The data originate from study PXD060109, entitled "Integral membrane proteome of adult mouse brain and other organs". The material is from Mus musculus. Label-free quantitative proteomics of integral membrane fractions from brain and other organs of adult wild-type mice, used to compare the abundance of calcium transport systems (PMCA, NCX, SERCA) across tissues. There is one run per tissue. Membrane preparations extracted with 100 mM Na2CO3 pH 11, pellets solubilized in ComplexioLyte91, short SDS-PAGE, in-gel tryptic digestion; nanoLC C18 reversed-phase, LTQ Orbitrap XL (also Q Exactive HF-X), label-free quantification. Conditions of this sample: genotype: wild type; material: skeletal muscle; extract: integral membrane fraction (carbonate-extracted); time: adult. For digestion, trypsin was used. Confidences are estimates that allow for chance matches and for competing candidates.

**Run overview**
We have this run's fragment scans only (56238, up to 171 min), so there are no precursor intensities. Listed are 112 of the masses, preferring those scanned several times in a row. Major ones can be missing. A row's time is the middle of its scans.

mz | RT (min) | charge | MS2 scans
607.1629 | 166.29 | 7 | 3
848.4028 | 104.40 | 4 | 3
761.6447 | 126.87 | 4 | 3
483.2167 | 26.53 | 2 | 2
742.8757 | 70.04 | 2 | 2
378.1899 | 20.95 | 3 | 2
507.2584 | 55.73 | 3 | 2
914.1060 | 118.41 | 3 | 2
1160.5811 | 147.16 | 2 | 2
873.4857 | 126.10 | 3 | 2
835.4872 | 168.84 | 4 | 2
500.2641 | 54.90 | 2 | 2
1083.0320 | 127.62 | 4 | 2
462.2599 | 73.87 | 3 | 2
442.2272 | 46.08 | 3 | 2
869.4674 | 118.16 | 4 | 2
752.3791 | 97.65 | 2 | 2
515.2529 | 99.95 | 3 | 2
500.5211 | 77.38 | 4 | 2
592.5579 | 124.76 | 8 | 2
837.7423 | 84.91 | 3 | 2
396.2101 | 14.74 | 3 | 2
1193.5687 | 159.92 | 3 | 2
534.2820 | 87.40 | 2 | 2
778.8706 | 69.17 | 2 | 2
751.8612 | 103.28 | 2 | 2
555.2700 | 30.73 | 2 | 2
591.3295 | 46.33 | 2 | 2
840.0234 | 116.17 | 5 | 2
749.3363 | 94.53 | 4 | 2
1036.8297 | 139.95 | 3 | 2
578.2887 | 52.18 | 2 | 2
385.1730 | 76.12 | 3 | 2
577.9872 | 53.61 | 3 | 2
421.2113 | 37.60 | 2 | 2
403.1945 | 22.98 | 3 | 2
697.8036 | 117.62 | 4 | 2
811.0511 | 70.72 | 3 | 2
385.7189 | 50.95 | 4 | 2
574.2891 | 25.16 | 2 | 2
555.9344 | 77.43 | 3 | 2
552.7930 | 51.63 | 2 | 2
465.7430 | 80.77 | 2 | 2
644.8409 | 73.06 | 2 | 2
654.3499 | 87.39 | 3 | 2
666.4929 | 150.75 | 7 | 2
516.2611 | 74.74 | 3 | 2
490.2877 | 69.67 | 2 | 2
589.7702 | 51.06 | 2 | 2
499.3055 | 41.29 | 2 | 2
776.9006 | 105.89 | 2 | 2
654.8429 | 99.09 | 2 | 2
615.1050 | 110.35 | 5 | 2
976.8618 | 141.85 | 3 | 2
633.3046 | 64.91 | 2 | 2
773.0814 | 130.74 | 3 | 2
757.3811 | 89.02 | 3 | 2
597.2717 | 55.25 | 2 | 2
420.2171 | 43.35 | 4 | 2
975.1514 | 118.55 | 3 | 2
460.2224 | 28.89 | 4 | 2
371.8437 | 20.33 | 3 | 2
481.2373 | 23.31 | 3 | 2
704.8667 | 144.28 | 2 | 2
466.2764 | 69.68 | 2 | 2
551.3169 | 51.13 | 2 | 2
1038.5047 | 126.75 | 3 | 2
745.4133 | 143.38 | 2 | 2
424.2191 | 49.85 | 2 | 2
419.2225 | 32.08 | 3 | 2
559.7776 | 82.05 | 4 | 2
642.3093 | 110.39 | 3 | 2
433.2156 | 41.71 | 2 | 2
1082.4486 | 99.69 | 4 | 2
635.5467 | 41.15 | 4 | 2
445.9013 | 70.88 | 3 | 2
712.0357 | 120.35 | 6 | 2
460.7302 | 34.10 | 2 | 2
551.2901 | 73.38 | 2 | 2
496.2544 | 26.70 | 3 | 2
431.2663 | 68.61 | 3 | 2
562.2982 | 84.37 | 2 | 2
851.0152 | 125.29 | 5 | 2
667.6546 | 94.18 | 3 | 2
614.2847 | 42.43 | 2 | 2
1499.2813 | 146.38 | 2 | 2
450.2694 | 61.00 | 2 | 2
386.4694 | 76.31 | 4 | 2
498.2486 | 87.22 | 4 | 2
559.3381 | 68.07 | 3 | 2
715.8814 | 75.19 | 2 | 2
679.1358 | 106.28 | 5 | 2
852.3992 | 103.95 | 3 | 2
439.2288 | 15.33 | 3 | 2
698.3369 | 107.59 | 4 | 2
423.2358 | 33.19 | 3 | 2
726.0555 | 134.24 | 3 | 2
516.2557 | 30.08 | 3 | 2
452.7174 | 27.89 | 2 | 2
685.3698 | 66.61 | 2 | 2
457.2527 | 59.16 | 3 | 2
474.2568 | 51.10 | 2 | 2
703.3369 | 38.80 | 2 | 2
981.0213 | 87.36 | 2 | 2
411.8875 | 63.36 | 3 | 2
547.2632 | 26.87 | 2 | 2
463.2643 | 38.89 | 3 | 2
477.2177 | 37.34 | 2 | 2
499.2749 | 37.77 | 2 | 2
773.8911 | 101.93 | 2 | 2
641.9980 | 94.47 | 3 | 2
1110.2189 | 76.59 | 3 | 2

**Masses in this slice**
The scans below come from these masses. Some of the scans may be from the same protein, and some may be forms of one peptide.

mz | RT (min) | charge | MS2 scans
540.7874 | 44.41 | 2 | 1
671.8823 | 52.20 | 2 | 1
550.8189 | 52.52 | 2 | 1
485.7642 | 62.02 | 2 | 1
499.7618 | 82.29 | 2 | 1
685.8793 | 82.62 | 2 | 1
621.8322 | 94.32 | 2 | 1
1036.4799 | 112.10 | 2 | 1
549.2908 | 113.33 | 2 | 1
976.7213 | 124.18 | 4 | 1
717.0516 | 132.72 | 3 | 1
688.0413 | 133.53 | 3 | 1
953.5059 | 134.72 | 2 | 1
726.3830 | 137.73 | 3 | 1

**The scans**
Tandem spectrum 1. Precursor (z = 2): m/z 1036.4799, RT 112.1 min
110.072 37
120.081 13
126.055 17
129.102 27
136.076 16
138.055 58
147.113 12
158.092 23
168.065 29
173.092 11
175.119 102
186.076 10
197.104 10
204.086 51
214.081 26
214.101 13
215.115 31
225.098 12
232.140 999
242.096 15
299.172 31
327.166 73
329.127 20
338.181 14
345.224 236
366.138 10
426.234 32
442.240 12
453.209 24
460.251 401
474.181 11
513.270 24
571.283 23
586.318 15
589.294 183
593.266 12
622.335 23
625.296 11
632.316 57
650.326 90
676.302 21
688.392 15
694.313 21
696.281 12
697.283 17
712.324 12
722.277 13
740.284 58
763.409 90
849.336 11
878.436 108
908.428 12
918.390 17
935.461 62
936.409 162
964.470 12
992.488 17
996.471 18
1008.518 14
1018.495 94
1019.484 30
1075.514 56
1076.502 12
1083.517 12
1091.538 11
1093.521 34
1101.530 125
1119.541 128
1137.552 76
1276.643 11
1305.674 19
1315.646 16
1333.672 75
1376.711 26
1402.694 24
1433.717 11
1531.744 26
Match: none found

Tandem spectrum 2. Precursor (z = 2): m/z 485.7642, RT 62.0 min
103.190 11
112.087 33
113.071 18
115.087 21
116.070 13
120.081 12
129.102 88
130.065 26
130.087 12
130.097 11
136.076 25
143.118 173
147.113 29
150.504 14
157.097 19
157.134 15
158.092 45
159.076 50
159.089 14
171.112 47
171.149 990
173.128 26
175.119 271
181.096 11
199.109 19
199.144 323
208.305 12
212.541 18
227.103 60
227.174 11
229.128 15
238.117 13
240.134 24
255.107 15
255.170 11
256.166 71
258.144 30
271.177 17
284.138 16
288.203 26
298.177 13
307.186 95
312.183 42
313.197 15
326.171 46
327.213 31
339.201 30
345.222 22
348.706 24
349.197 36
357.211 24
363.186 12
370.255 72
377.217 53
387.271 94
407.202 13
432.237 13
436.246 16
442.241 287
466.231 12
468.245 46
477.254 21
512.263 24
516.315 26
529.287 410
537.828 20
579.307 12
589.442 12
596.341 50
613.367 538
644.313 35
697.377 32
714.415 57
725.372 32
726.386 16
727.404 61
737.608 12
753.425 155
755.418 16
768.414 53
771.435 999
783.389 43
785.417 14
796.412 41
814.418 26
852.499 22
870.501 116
Match: GLRDPWAR - 99%
Protein: NADH dehydrogenase [ubiquinone] 1 beta subcomplex subunit 3 (Ndufb3, Q9CQZ6)
Ions assigned:
175.119 y1 +R
432.237 y3 +WA
529.287 y4 +P
644.313 y5 +D
171.112 b2 +GL
327.213 b3 +R
442.241 b4 +D
725.372 b6 +PW
363.186 b6²⁺
796.412 b7 +A
158.092 y1-NH3
229.128 y2-NH3
512.263 y4-NH3
783.389 y6-NH3
143.118 a2
697.377 a6
768.414 a7
477.254 p-NH3²⁺
112.087 Imm-R-NH3
159.089 Imm-W
Looks chimeric with: VVGTPEVLR/2 at m/z 485.29, with b2 199.144, b3 256.166, y2 288.203, b4 357.211, y3 387.271, y4 516.315, y5 613.367, y6 714.415, y7 771.435, y8 870.501

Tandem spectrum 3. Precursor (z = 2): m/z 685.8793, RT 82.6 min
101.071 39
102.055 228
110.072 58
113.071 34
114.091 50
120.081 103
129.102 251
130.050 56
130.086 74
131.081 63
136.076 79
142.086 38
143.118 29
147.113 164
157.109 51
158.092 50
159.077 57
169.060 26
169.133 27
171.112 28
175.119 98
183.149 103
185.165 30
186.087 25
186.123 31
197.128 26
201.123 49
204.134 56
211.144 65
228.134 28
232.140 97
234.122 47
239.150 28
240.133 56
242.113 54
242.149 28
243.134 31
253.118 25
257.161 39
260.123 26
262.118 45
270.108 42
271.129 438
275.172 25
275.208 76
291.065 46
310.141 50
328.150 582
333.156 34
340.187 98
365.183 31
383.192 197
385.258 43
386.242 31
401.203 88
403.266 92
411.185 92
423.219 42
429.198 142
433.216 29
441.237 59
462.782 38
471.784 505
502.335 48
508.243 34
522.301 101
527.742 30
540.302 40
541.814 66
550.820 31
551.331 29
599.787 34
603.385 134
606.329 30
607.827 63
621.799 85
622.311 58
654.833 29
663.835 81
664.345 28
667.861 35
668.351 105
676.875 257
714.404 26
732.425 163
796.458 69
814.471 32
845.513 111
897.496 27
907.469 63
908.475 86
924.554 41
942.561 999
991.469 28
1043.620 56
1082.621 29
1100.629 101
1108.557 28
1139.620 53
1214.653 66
Match: [Formyl]-IEGTPLETVQKK - 90%
Protein: NADH dehydrogenase [ubiquinone] 1 beta subcomplex subunit 3 (Ndufb3, Q9CQZ6)
Ions assigned:
147.113 y1 +K
275.208 y2 +K
403.266 y3 +Q
502.335 y4 +V
603.385 y5 +T
732.425 y6 +E
845.513 y7 +L
942.561 y8 +P
471.784 y8²⁺
1100.629 y10 +GT
550.820 y10²⁺
142.086 b1 +[Formyl]-I
271.129 b2 +E
328.150 b3 +G
429.198 b4 +T
129.102 y1-H2O
130.086 y1-NH3
385.258 y3-H2O
386.242 y3-NH3
924.554 y8-H2O
462.782 y8-H2O²⁺
1082.621 y10-H2O
541.814 y10-H2O²⁺
606.329 y11-H2O²⁺
253.118 b2-H2O
310.141 b3-H2O
411.185 b4-H2O
508.243 b5-H2O
114.091 a1
243.134 a2
401.203 a4
676.875 p-H2O²⁺
131.081 internal GT-CO
159.077 internal GT
183.149 internal PL-CO
201.123 internal TV
211.144 internal PL
228.134 internal VQ
257.161 internal QK
340.187 internal PLE
441.237 internal TPLE
540.302 internal PLETV
101.071 Imm-Q
102.055 Imm-E

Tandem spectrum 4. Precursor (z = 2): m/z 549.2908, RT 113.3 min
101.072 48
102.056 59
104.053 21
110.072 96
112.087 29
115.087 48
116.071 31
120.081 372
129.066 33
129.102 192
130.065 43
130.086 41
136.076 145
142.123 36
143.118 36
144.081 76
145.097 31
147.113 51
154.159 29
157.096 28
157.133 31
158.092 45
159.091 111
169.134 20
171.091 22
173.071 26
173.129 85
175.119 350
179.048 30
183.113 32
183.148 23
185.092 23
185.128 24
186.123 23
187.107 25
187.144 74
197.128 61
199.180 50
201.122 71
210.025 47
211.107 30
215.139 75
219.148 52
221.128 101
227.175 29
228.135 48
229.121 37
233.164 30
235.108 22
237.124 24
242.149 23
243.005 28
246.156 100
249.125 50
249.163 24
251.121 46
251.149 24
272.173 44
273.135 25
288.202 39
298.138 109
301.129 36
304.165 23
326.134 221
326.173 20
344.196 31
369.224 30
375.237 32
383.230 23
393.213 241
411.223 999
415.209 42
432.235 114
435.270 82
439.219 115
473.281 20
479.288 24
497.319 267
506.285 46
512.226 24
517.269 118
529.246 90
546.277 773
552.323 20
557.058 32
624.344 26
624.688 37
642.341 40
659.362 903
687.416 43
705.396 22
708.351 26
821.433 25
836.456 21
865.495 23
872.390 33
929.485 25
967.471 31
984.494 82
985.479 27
Match: LDD[Dehydrated]LINWAR - 45%; else LD[Dehydrated]DLINWAR - 45%
Protein: NADH dehydrogenase [ubiquinone] iron-sulfur protein 7, mitochondrial (Ndufs7, Q9DC70)
Ions assigned for the first candidate:
175.119 y1 +R
246.156 y2 +A
432.235 y3 +W
546.277 y4 +N
659.362 y5 +I
984.494 y8 +DD[Dehydrated]L
229.121 b2 +LD
326.134 b3 +D[Dehydrated]
439.219 b4 +L
158.092 y1-NH3
415.209 y3-NH3
529.246 y4-NH3
642.341 y5-NH3
967.471 y8-NH3
211.107 b2-H2O
201.122 a2
298.138 a3
411.223 a4
112.087 Imm-R-NH3
159.091 Imm-W

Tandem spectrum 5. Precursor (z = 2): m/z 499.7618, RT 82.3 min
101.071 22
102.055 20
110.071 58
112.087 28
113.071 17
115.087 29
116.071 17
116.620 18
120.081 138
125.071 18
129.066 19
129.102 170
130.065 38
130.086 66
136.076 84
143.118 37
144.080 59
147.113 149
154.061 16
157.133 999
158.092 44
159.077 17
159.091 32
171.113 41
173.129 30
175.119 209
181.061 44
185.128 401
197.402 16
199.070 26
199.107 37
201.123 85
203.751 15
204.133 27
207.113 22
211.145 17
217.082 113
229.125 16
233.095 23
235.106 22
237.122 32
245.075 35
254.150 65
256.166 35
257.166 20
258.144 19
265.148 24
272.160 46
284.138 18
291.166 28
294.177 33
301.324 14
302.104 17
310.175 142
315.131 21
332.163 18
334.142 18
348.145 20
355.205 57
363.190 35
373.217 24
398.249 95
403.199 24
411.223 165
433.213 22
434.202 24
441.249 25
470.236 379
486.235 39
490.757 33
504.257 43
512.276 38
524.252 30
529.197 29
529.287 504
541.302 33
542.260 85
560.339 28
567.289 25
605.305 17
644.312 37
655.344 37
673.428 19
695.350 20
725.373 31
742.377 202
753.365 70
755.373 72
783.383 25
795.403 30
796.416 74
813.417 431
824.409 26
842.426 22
Relative to scan 2, the neutral mass is about 28.00 Da heavier. The peaks in common include scan 2's y1, y4 and y5. Shifted by that mass: that scan's b2 to 199.107, b3 to 355.205, b4 to 470.236, b6 to 753.365, b7 to 824.409.
Match: [Formyl]-GLRDPWAR - 60%
Protein: NADH dehydrogenase [ubiquinone] 1 beta subcomplex subunit 3 (Ndufb3, Q9CQZ6), if the peptide is right
Ions assigned:
175.119 y1 +R
529.287 y4 +PWA
265.148 y4²⁺
644.312 y5 +D
199.107 b2 +[Formyl]-GL
355.205 b3 +R
470.236 b4 +D
567.289 b5 +P
753.365 b6 +W
824.409 b7 +A
158.092 y1-NH3
783.383 y6-NH3
171.113 a2
725.373 a6
490.757 p-H2O²⁺
112.087 Imm-R-NH3
159.091 Imm-W

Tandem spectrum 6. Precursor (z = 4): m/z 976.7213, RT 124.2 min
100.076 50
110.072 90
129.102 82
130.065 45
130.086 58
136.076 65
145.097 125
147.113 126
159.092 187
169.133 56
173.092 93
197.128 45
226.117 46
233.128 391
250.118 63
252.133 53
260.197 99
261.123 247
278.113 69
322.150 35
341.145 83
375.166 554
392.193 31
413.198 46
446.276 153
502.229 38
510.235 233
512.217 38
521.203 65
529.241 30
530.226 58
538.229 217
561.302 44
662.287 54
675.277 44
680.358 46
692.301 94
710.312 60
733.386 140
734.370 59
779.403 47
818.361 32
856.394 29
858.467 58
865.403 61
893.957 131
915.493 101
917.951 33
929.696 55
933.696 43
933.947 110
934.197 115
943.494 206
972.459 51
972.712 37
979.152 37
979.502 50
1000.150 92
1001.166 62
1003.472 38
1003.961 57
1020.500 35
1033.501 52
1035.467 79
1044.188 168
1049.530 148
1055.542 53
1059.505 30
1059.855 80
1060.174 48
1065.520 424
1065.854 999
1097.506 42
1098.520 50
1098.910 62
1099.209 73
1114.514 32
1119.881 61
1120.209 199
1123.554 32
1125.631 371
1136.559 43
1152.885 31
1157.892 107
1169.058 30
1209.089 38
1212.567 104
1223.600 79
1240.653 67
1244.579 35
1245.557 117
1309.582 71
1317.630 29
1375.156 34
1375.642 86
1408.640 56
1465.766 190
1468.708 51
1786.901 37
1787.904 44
Match: ATPYNYPVPVRDDGNM[Oxidation]PDVPSHPQDPLGPSLDWLK - 99%
Protein: NADH dehydrogenase [ubiquinone] 1 alpha subcomplex subunit 3 (Ndufa3, Q9CQ91)
Ions assigned:
147.113 y1 +K
260.197 y2 +L
446.276 y3 +W
561.302 y4 +D
858.467 y7 +PSL
915.493 y8 +G
1125.631 y10 +PL
1240.653 y11 +D
1465.766 y13 +PQ
733.386 y13²⁺
1786.901 y16 +PSH
893.957 y16²⁺
943.494 y17²⁺ +V
1049.530 y19²⁺ +PD
1000.150 y27³⁺
1065.520 y29³⁺ +PV
1119.881 y30³⁺ +Y
1157.892 y31³⁺ +N
933.696 y33⁴⁺ +PY
173.092 b2 +AT
710.312 b6
129.102 y1-H2O
130.086 y1-NH3
252.133 b3-H2O
529.241 b5-H2O
530.226 b5-NH3
692.301 b6-H2O
145.097 a2
972.459 p-NH3⁴⁺
322.150 internal PSH
341.145 internal PQD
375.166 internal PYN
502.229 internal SLDW
538.229 internal PYNY
662.287 internal PSHPQD
110.072 Imm-H
136.076 Imm-Y
159.092 Imm-W
933.947 y33⁴⁺ M+1
934.197 y33⁴⁺ M+2
972.712 p-NH3⁴⁺ M+1
1065.854 y29³⁺ M+1
1120.209 y30³⁺ M+1
1787.904 y16 M+1

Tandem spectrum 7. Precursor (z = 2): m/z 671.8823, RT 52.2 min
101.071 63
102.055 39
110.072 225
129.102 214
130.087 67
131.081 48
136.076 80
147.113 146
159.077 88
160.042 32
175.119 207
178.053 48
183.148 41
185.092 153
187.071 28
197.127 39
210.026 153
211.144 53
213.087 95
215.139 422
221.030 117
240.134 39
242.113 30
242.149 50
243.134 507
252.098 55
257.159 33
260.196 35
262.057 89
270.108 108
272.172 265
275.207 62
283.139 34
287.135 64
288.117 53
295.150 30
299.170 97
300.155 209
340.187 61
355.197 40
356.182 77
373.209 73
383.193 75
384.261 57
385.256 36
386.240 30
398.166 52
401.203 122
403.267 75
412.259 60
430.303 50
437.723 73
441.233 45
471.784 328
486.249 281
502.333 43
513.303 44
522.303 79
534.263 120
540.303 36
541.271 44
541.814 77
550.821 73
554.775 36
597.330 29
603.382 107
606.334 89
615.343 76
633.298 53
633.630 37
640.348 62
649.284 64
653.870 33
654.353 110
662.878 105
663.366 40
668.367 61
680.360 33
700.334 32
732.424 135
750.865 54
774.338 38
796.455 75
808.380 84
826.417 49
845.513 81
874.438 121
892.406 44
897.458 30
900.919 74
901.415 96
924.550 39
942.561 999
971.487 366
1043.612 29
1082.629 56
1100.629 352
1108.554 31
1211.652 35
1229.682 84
Relative to scan 3, this peptide measures about 27.99 Da lighter. Shared peaks include scan 3's y4, y5, y6, y7, y8, y8²⁺, y10 and y10²⁺. Moved by the same mass: that scan's b2 to 243.134, b3 to 300.155, b4 to 401.203.
Match: IEGTPLETVQKK - 99%
Protein: NADH dehydrogenase [ubiquinone] 1 beta subcomplex subunit 3 (Ndufb3, Q9CQZ6)
Ions assigned:
147.113 y1 +K
275.207 y2 +K
403.267 y3 +Q
502.333 y4 +V
603.382 y5 +T
732.424 y6 +E
845.513 y7 +L
942.561 y8 +P
471.784 y8²⁺
1043.612 y9 +T
522.303 y9²⁺
1100.629 y10 +G
550.821 y10²⁺
1229.682 y11 +E
615.343 y11²⁺
243.134 b2 +IE
300.155 b3 +G
401.203 b4 +T
129.102 y1-H2O
130.087 y1-NH3
385.256 y3-H2O
386.240 y3-NH3
924.550 y8-H2O
513.303 y9-H2O²⁺
1082.629 y10-H2O
541.814 y10-H2O²⁺
1211.652 y11-H2O
606.334 y11-H2O²⁺
383.193 b4-H2O
215.139 a2
373.209 a4
662.878 p-H2O²⁺
663.366 p-NH3²⁺
131.081 internal GT-CO
159.077 internal GT
183.148 internal PL-CO
187.071 internal EG
211.144 internal PL
257.159 internal QK
270.108 internal EGT-H2O
288.117 internal EGT
340.187 internal PLE
441.233 internal TPLE
540.303 internal PLETV
101.071 Imm-Q
102.055 Imm-E

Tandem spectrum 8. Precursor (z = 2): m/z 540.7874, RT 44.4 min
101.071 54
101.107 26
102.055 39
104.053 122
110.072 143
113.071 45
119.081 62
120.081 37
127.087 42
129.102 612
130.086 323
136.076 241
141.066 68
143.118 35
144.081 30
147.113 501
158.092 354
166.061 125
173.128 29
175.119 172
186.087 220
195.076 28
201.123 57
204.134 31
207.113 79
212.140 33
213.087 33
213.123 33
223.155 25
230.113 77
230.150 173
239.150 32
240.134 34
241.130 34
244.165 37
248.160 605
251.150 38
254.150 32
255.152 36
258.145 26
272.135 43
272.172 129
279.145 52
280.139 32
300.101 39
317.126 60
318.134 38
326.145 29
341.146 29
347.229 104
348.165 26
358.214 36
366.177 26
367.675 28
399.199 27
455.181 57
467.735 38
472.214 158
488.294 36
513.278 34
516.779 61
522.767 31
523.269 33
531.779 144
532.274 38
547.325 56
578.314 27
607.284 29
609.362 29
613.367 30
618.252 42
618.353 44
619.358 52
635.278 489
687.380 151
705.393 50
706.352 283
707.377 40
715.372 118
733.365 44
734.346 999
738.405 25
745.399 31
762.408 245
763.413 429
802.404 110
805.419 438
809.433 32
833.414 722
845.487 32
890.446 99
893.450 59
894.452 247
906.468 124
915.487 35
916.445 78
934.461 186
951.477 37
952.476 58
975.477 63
Match: [Formyl]-SRAEYVVTK - 45%; else S[Formyl]RAEYVVTK - 40%
Protein: NADH dehydrogenase [ubiquinone] iron-sulfur protein 7, mitochondrial (Ndufs7, Q9DC70)
Ions assigned for the first candidate:
147.113 y1 +K
248.160 y2 +T
347.229 y3 +V
609.362 y5 +YV
738.405 y6 +E
809.433 y7 +A
272.135 b2 +[Formyl]-SR
472.214 b4 +AE
635.278 b5 +Y
734.346 b6 +V
367.675 b6²⁺
833.414 b7 +V
934.461 b8 +T
467.735 b8²⁺
129.102 y1-H2O
130.086 y1-NH3
230.150 y2-H2O
326.145 b3-NH3
618.252 b5-NH3
916.445 b8-H2O
607.284 a5
706.352 a6
805.419 a7
906.468 a8
531.779 p-H2O²⁺
532.274 p-NH3²⁺
173.128 internal VT-CO
201.123 internal VT
101.107 Imm-K
102.055 Imm-E
136.076 Imm-Y

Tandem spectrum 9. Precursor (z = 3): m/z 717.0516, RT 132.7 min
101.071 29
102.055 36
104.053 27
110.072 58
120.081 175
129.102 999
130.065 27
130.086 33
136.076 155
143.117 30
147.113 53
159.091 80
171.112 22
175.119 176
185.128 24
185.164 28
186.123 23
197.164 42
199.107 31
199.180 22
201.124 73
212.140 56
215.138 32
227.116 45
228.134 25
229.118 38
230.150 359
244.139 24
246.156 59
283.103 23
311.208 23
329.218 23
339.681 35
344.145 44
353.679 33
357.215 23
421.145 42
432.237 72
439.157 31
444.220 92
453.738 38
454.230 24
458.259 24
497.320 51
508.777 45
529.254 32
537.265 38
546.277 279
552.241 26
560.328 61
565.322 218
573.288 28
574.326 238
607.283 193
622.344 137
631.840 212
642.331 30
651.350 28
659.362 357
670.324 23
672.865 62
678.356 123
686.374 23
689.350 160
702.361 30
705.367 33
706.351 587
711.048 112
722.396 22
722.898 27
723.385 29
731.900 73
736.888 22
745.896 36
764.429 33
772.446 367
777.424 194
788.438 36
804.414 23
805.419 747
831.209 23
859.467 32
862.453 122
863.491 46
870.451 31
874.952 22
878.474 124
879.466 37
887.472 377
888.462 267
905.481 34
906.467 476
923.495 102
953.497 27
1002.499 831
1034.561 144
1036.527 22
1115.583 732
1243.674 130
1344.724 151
Match: SRAEYVVTKLDDLINWAR - 99%
Protein: NADH dehydrogenase [ubiquinone] iron-sulfur protein 7, mitochondrial (Ndufs7, Q9DC70)
Ions assigned:
175.119 y1 +R
246.156 y2 +A
432.237 y3 +W
546.277 y4 +N
659.362 y5 +I
772.446 y6 +L
887.472 y7 +D
1002.499 y8 +D
1115.583 y9 +L
1243.674 y10 +K
622.344 y10²⁺
1344.724 y11 +T
672.865 y11²⁺
722.396 y12²⁺ +V
244.139 b2 +SR
444.220 b4 +AE
607.283 b5 +Y
706.351 b6 +V
353.679 b6²⁺
805.419 b7 +V
906.467 b8 +T
453.738 b8²⁺
1034.561 b9 +K
574.326 b10²⁺ +L
631.840 b11²⁺ +D
689.350 b12²⁺ +D
745.896 b13²⁺ +L
529.254 y4-NH3
642.331 y5-NH3
870.451 y7-NH3
227.116 b2-NH3
888.462 b8-H2O
508.777 b9-H2O²⁺
565.322 b10-H2O²⁺
736.888 b13-H2O²⁺
678.356 a6
777.424 a7
878.474 a8
711.048 p-H2O³⁺
201.124 internal VT
212.140 internal TK-H2O
228.134 internal IN
229.118 internal LD
230.150 internal TK
311.208 internal VTK-H2O
329.218 internal VTK
344.145 internal LDD
357.215 internal KLD
458.259 internal TKLD
102.055 Imm-E
136.076 Imm-Y
159.091 Imm-W
722.898 y12²⁺ M+1

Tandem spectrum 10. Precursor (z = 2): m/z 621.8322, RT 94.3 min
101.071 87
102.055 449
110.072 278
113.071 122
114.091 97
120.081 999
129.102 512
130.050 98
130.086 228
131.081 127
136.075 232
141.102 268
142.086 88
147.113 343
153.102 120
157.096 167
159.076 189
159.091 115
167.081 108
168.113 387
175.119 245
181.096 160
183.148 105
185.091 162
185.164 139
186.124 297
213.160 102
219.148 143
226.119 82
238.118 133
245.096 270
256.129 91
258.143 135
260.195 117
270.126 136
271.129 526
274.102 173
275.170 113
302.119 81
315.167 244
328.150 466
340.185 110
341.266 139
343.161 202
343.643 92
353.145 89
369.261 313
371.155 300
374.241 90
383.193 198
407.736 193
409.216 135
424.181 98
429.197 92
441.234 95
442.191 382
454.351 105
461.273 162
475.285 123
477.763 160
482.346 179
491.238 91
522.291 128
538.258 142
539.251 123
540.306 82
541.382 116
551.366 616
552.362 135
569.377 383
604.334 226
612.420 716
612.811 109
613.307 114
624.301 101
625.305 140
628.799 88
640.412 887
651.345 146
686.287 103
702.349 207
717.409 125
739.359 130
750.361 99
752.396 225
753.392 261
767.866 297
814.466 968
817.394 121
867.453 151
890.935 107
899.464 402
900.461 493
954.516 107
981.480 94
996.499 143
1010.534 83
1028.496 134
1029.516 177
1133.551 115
Compared with scan 3, the neutral mass is about 128.09 Da lighter. Shared peaks include scan 3's b1, b2, b3, b4 and y1. Shifted by that mass: that scan's y3 to 275.170 (y2 here), y4 to 374.241 (y3 here), y5 to 475.285 (y4 here), y6 to 604.334 (y5 here), y7 to 717.409 (y6 here).
Match: [Formyl]-IEGTPLETVQK - 90%
Protein: NADH dehydrogenase [ubiquinone] 1 beta subcomplex subunit 3 (Ndufb3, Q9CQZ6)
Ions assigned:
147.113 y1 +K
275.170 y2 +Q
374.241 y3 +V
475.285 y4 +T
604.334 y5 +E
717.409 y6 +L
814.466 y7 +P
407.736 y7²⁺
142.086 b1 +[Formyl]-I
271.129 b2 +E
328.150 b3 +G
429.197 b4 +T
129.102 y1-H2O
130.086 y1-NH3
258.143 y2-NH3
954.516 y9-H2O
477.763 y9-H2O²⁺
750.361 b7-H2O
114.091 a1
238.118 internal GTP-H2O
256.129 internal GTP
340.185 internal PLE
441.234 internal TPLE
540.306 internal PLETV
101.071 Imm-Q
102.055 Imm-E

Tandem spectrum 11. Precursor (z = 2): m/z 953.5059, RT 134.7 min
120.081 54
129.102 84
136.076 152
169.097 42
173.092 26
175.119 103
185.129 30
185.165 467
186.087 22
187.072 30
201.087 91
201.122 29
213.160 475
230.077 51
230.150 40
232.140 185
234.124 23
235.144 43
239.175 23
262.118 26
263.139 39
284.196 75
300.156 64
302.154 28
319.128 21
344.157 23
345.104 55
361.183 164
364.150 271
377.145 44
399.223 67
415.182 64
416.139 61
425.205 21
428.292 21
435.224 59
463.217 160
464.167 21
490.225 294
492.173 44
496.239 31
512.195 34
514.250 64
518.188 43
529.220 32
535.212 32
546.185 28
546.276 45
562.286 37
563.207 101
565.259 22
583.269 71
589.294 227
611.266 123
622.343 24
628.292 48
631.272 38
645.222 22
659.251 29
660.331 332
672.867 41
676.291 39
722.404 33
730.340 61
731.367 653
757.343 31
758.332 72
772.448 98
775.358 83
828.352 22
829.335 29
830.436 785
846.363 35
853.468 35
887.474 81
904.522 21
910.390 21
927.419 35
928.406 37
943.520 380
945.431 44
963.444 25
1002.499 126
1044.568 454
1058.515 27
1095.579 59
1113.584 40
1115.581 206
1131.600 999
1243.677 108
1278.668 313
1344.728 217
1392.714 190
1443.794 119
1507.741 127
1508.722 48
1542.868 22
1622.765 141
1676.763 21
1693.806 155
Relative to scan 9, this peptide measures about 243.14 Da lighter. Recurring here: scan 9's y7, y8, y9, y10, y10²⁺, y11, y11²⁺ and y12²⁺. Shifted by that mass: scan 9's b4 to 201.087 (b2 here), b5 to 364.150 (b3 here), b6 to 463.217 (b4 here), b7 to 562.286 (b5 here).
Match: AEYVVTKLDDLINWAR - 99%
Protein: NADH dehydrogenase [ubiquinone] iron-sulfur protein 7, mitochondrial (Ndufs7, Q9DC70)
Ions assigned:
175.119 y1 +R
546.276 y4 +NWA
772.448 y6 +LI
887.474 y7 +D
1002.499 y8 +D
1115.581 y9 +L
1243.677 y10 +K
622.343 y10²⁺
1344.728 y11 +T
672.867 y11²⁺
1443.794 y12 +V
722.404 y12²⁺
1542.868 y13 +V
853.468 y14²⁺ +Y
201.087 b2 +AE
364.150 b3 +Y
463.217 b4 +V
562.286 b5 +V
904.522 b8 +TKL
173.092 a2
435.224 a4
136.076 Imm-Y

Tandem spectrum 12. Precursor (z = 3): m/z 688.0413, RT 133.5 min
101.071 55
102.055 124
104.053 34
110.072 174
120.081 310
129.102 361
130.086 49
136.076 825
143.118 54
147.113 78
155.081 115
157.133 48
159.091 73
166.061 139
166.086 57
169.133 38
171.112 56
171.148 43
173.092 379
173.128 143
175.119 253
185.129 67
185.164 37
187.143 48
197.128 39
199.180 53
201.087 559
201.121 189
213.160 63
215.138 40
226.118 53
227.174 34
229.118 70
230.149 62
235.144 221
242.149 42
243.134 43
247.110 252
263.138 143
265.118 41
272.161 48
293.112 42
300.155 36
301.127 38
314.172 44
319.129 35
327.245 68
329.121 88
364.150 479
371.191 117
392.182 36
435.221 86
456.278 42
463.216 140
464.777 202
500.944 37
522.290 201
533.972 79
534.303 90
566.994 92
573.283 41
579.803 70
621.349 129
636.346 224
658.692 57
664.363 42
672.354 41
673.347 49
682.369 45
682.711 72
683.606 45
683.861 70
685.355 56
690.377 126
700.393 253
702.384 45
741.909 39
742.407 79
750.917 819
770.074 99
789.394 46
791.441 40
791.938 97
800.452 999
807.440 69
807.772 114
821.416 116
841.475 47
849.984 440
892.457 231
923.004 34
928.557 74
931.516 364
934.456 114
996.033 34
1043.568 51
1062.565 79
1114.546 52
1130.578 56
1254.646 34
Relative to scan 11, this peptide measures about 156.10 Da heavier. Recurring here: scan 11's b2, b3, b4 and y1. Shifted by that mass, divided by the ion's charge: that scan's y4 to 702.384 (y5 here), y7 to 1043.568 (y8 here), y10²⁺ to 700.393 (y11²⁺ here), y11²⁺ to 750.917 (y12²⁺ here), y12²⁺ to 800.452 (y13²⁺ here).
Match: AEYVVTKLDDLINWARR - 99%
Protein: NADH dehydrogenase [ubiquinone] iron-sulfur protein 7, mitochondrial (Ndufs7, Q9DC70)
Ions assigned:
175.119 y1 +R
702.384 y5
464.777 y7²⁺ +LI
1043.568 y8 +D
522.290 y8²⁺
579.803 y9²⁺ +D
636.346 y10²⁺ +L
700.393 y11²⁺ +K
750.917 y12²⁺ +T
800.452 y13²⁺ +V
849.984 y14²⁺ +V
566.994 y14³⁺
931.516 y15²⁺ +Y
621.349 y15³⁺
996.033 y16²⁺ +E
664.363 y16³⁺
201.087 b2 +AE
364.150 b3 +Y
463.216 b4 +V
685.355 y5-NH3
1254.646 y10-NH3
741.909 y12-H2O²⁺
742.407 y12-NH3²⁺
791.938 y13-NH3²⁺
841.475 y14-NH3²⁺
923.004 y15-NH3²⁺
672.354 b12-NH3²⁺
173.092 a2
435.221 a4
682.369 p-NH3³⁺
173.128 internal VT-CO
199.180 internal LI-CO
201.121 internal VT
227.174 internal LI
229.118 internal LD
230.149 internal TK
235.144 internal YV-CO
263.138 internal YV
265.118 internal EY-CO
293.112 internal EY
301.127 internal NW
392.182 internal EYV
102.055 Imm-E
136.076 Imm-Y
159.091 Imm-W

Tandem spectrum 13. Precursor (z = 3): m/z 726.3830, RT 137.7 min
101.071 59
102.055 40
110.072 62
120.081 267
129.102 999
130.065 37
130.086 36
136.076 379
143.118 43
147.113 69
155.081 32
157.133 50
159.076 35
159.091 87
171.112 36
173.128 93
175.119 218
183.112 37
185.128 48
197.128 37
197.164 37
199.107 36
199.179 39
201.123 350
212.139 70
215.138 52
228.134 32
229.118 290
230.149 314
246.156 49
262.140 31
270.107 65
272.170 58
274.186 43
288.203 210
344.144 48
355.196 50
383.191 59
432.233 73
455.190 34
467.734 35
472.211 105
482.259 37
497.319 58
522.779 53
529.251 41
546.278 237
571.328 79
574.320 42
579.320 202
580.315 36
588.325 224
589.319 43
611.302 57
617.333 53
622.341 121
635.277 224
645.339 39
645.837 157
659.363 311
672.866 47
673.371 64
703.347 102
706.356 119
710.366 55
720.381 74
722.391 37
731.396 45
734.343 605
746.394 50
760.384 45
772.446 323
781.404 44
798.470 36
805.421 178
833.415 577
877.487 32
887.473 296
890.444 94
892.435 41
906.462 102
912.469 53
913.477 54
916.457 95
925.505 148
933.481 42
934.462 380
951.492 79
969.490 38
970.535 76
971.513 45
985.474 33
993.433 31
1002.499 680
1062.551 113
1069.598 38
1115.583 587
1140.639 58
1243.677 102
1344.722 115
Compared with scan 9, the neutral mass is about 27.99 Da heavier. Shared peaks include scan 9's y6, y7, y8, y9, y10, y10²⁺, y11 and y11²⁺. Shifted by that mass: scan 9's b4 to 472.211, b5 to 635.277, b6 to 734.343, b7 to 833.415, b8 to 934.462.
Match: S[Formyl]RAEYVVTKLDDLINWAR - 50%; else [Formyl]-SRAEYVVTKLDDLINWAR - 20%
Protein: NADH dehydrogenase [ubiquinone] iron-sulfur protein 7, mitochondrial (Ndufs7, Q9DC70), if the peptide is right
Ions assigned for the first candidate:
175.119 y1 +R
246.156 y2 +A
432.233 y3 +W
546.278 y4 +N
659.363 y5 +I
772.446 y6 +L
887.473 y7 +D
1002.499 y8 +D
1115.583 y9 +L
1243.677 y10 +K
622.341 y10²⁺
1344.722 y11 +T
672.866 y11²⁺
472.211 b4
635.277 b5 +Y
734.343 b6 +V
833.415 b7 +V
934.462 b8 +T
467.734 b8²⁺
1062.551 b9 +K
588.325 b10²⁺ +L
645.837 b11²⁺ +D
703.347 b12²⁺ +D
529.251 y4-NH3
985.474 y8-NH3
455.190 b4-NH3
916.457 b8-H2O
522.779 b9-H2O²⁺
579.320 b10-H2O²⁺
805.421 a7
906.462 a8
720.381 p-H2O³⁺
173.128 internal VT-CO
183.112 internal VT-H2O
201.123 internal VT
212.139 internal TK-H2O
228.134 internal IN
229.118 internal LD
230.149 internal TK
344.144 internal LDD
102.055 Imm-E
136.076 Imm-Y
159.091 Imm-W
673.371 y11²⁺ M+1

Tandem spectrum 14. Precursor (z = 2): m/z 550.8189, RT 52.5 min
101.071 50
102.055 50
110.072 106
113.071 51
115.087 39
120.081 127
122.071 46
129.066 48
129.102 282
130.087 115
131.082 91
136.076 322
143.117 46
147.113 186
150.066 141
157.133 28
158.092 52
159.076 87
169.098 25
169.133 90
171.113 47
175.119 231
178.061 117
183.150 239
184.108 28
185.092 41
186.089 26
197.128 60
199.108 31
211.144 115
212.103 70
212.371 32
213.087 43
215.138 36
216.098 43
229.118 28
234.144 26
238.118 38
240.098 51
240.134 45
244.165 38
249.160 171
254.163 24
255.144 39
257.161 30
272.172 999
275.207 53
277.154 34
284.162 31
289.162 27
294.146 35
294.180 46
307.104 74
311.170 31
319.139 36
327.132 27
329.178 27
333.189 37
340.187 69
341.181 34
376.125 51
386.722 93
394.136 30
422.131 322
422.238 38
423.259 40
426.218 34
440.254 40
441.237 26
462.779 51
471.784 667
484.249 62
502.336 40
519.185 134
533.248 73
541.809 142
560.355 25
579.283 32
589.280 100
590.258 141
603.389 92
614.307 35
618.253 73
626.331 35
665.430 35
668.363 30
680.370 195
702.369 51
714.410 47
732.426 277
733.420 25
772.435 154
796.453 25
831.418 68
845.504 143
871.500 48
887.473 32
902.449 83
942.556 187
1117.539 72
Compared with scan 7, the neutral mass is about 242.13 Da lighter. Recurring here: scan 7's y1, y2, y4, y5, y6, y7, y8 and y8²⁺. Shifted by that mass: that scan's b4 to 159.076 (b2 here).
Match: GTPLETVQKK - 99%
Protein: NADH dehydrogenase [ubiquinone] 1 beta subcomplex subunit 3 (Ndufb3, Q9CQZ6)
Ions assigned:
147.113 y1 +K
275.207 y2 +K
502.336 y4 +VQ
603.389 y5 +T
732.426 y6 +E
845.504 y7 +L
423.259 y7²⁺
942.556 y8 +P
471.784 y8²⁺
159.076 b2 +GT
129.102 y1-H2O
130.087 y1-NH3
714.410 y6-H2O
462.779 y8-H2O²⁺
238.118 b3-H2O
680.370 b7-H2O
131.082 a2
541.809 p-H2O²⁺
340.187 internal PLE
441.237 internal TPLE
668.363 internal PLETVQ
101.071 Imm-Q
102.055 Imm-E

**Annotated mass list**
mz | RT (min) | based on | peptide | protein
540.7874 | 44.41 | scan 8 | [Formyl]-SRAEYVVTK (site uncertain) | Ndufs7
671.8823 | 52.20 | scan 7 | IEGTPLETVQKK | Ndufb3
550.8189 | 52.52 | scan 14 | GTPLETVQKK | Ndufb3
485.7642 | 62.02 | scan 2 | GLRDPWAR | Ndufb3
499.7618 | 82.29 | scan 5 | [Formyl]-GLRDPWAR (uncertain) | Ndufb3, if the peptide is right
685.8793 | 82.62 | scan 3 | [Formyl]-IEGTPLETVQKK | Ndufb3
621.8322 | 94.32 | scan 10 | [Formyl]-IEGTPLETVQK | Ndufb3
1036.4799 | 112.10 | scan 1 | unassigned | -
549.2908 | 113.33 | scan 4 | LDD[Dehydrated]LINWAR (site uncertain) | Ndufs7
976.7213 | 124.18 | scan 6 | ATPYNYPVPVRDDGNM[Oxidation]PDVPSHPQDPLGPSLDWLK | Ndufa3
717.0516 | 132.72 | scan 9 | SRAEYVVTKLDDLINWAR | Ndufs7
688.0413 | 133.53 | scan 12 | AEYVVTKLDDLINWARR | Ndufs7
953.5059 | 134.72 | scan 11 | AEYVVTKLDDLINWAR | Ndufs7
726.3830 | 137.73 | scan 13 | S[Formyl]RAEYVVTKLDDLINWAR (uncertain) | Ndufs7, if the peptide is right

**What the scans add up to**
- Scans 2, 3, 7, 10 and 14: 4 peptides of NADH dehydrogenase [ubiquinone] 1 beta subcomplex subunit 3 (Ndufb3, Q9CQZ6). These scans cover residues 30-41 and 46-53 of its 104 residues. Scan 5 may belong here too.
- Scans 4, 8, 9, 11 and 12: 5 peptides of NADH dehydrogenase [ubiquinone] iron-sulfur protein 7, mitochondrial (Ndufs7, Q9DC70). These scans cover residues 69-87 of its 224 residues. Scan 13 may belong here too.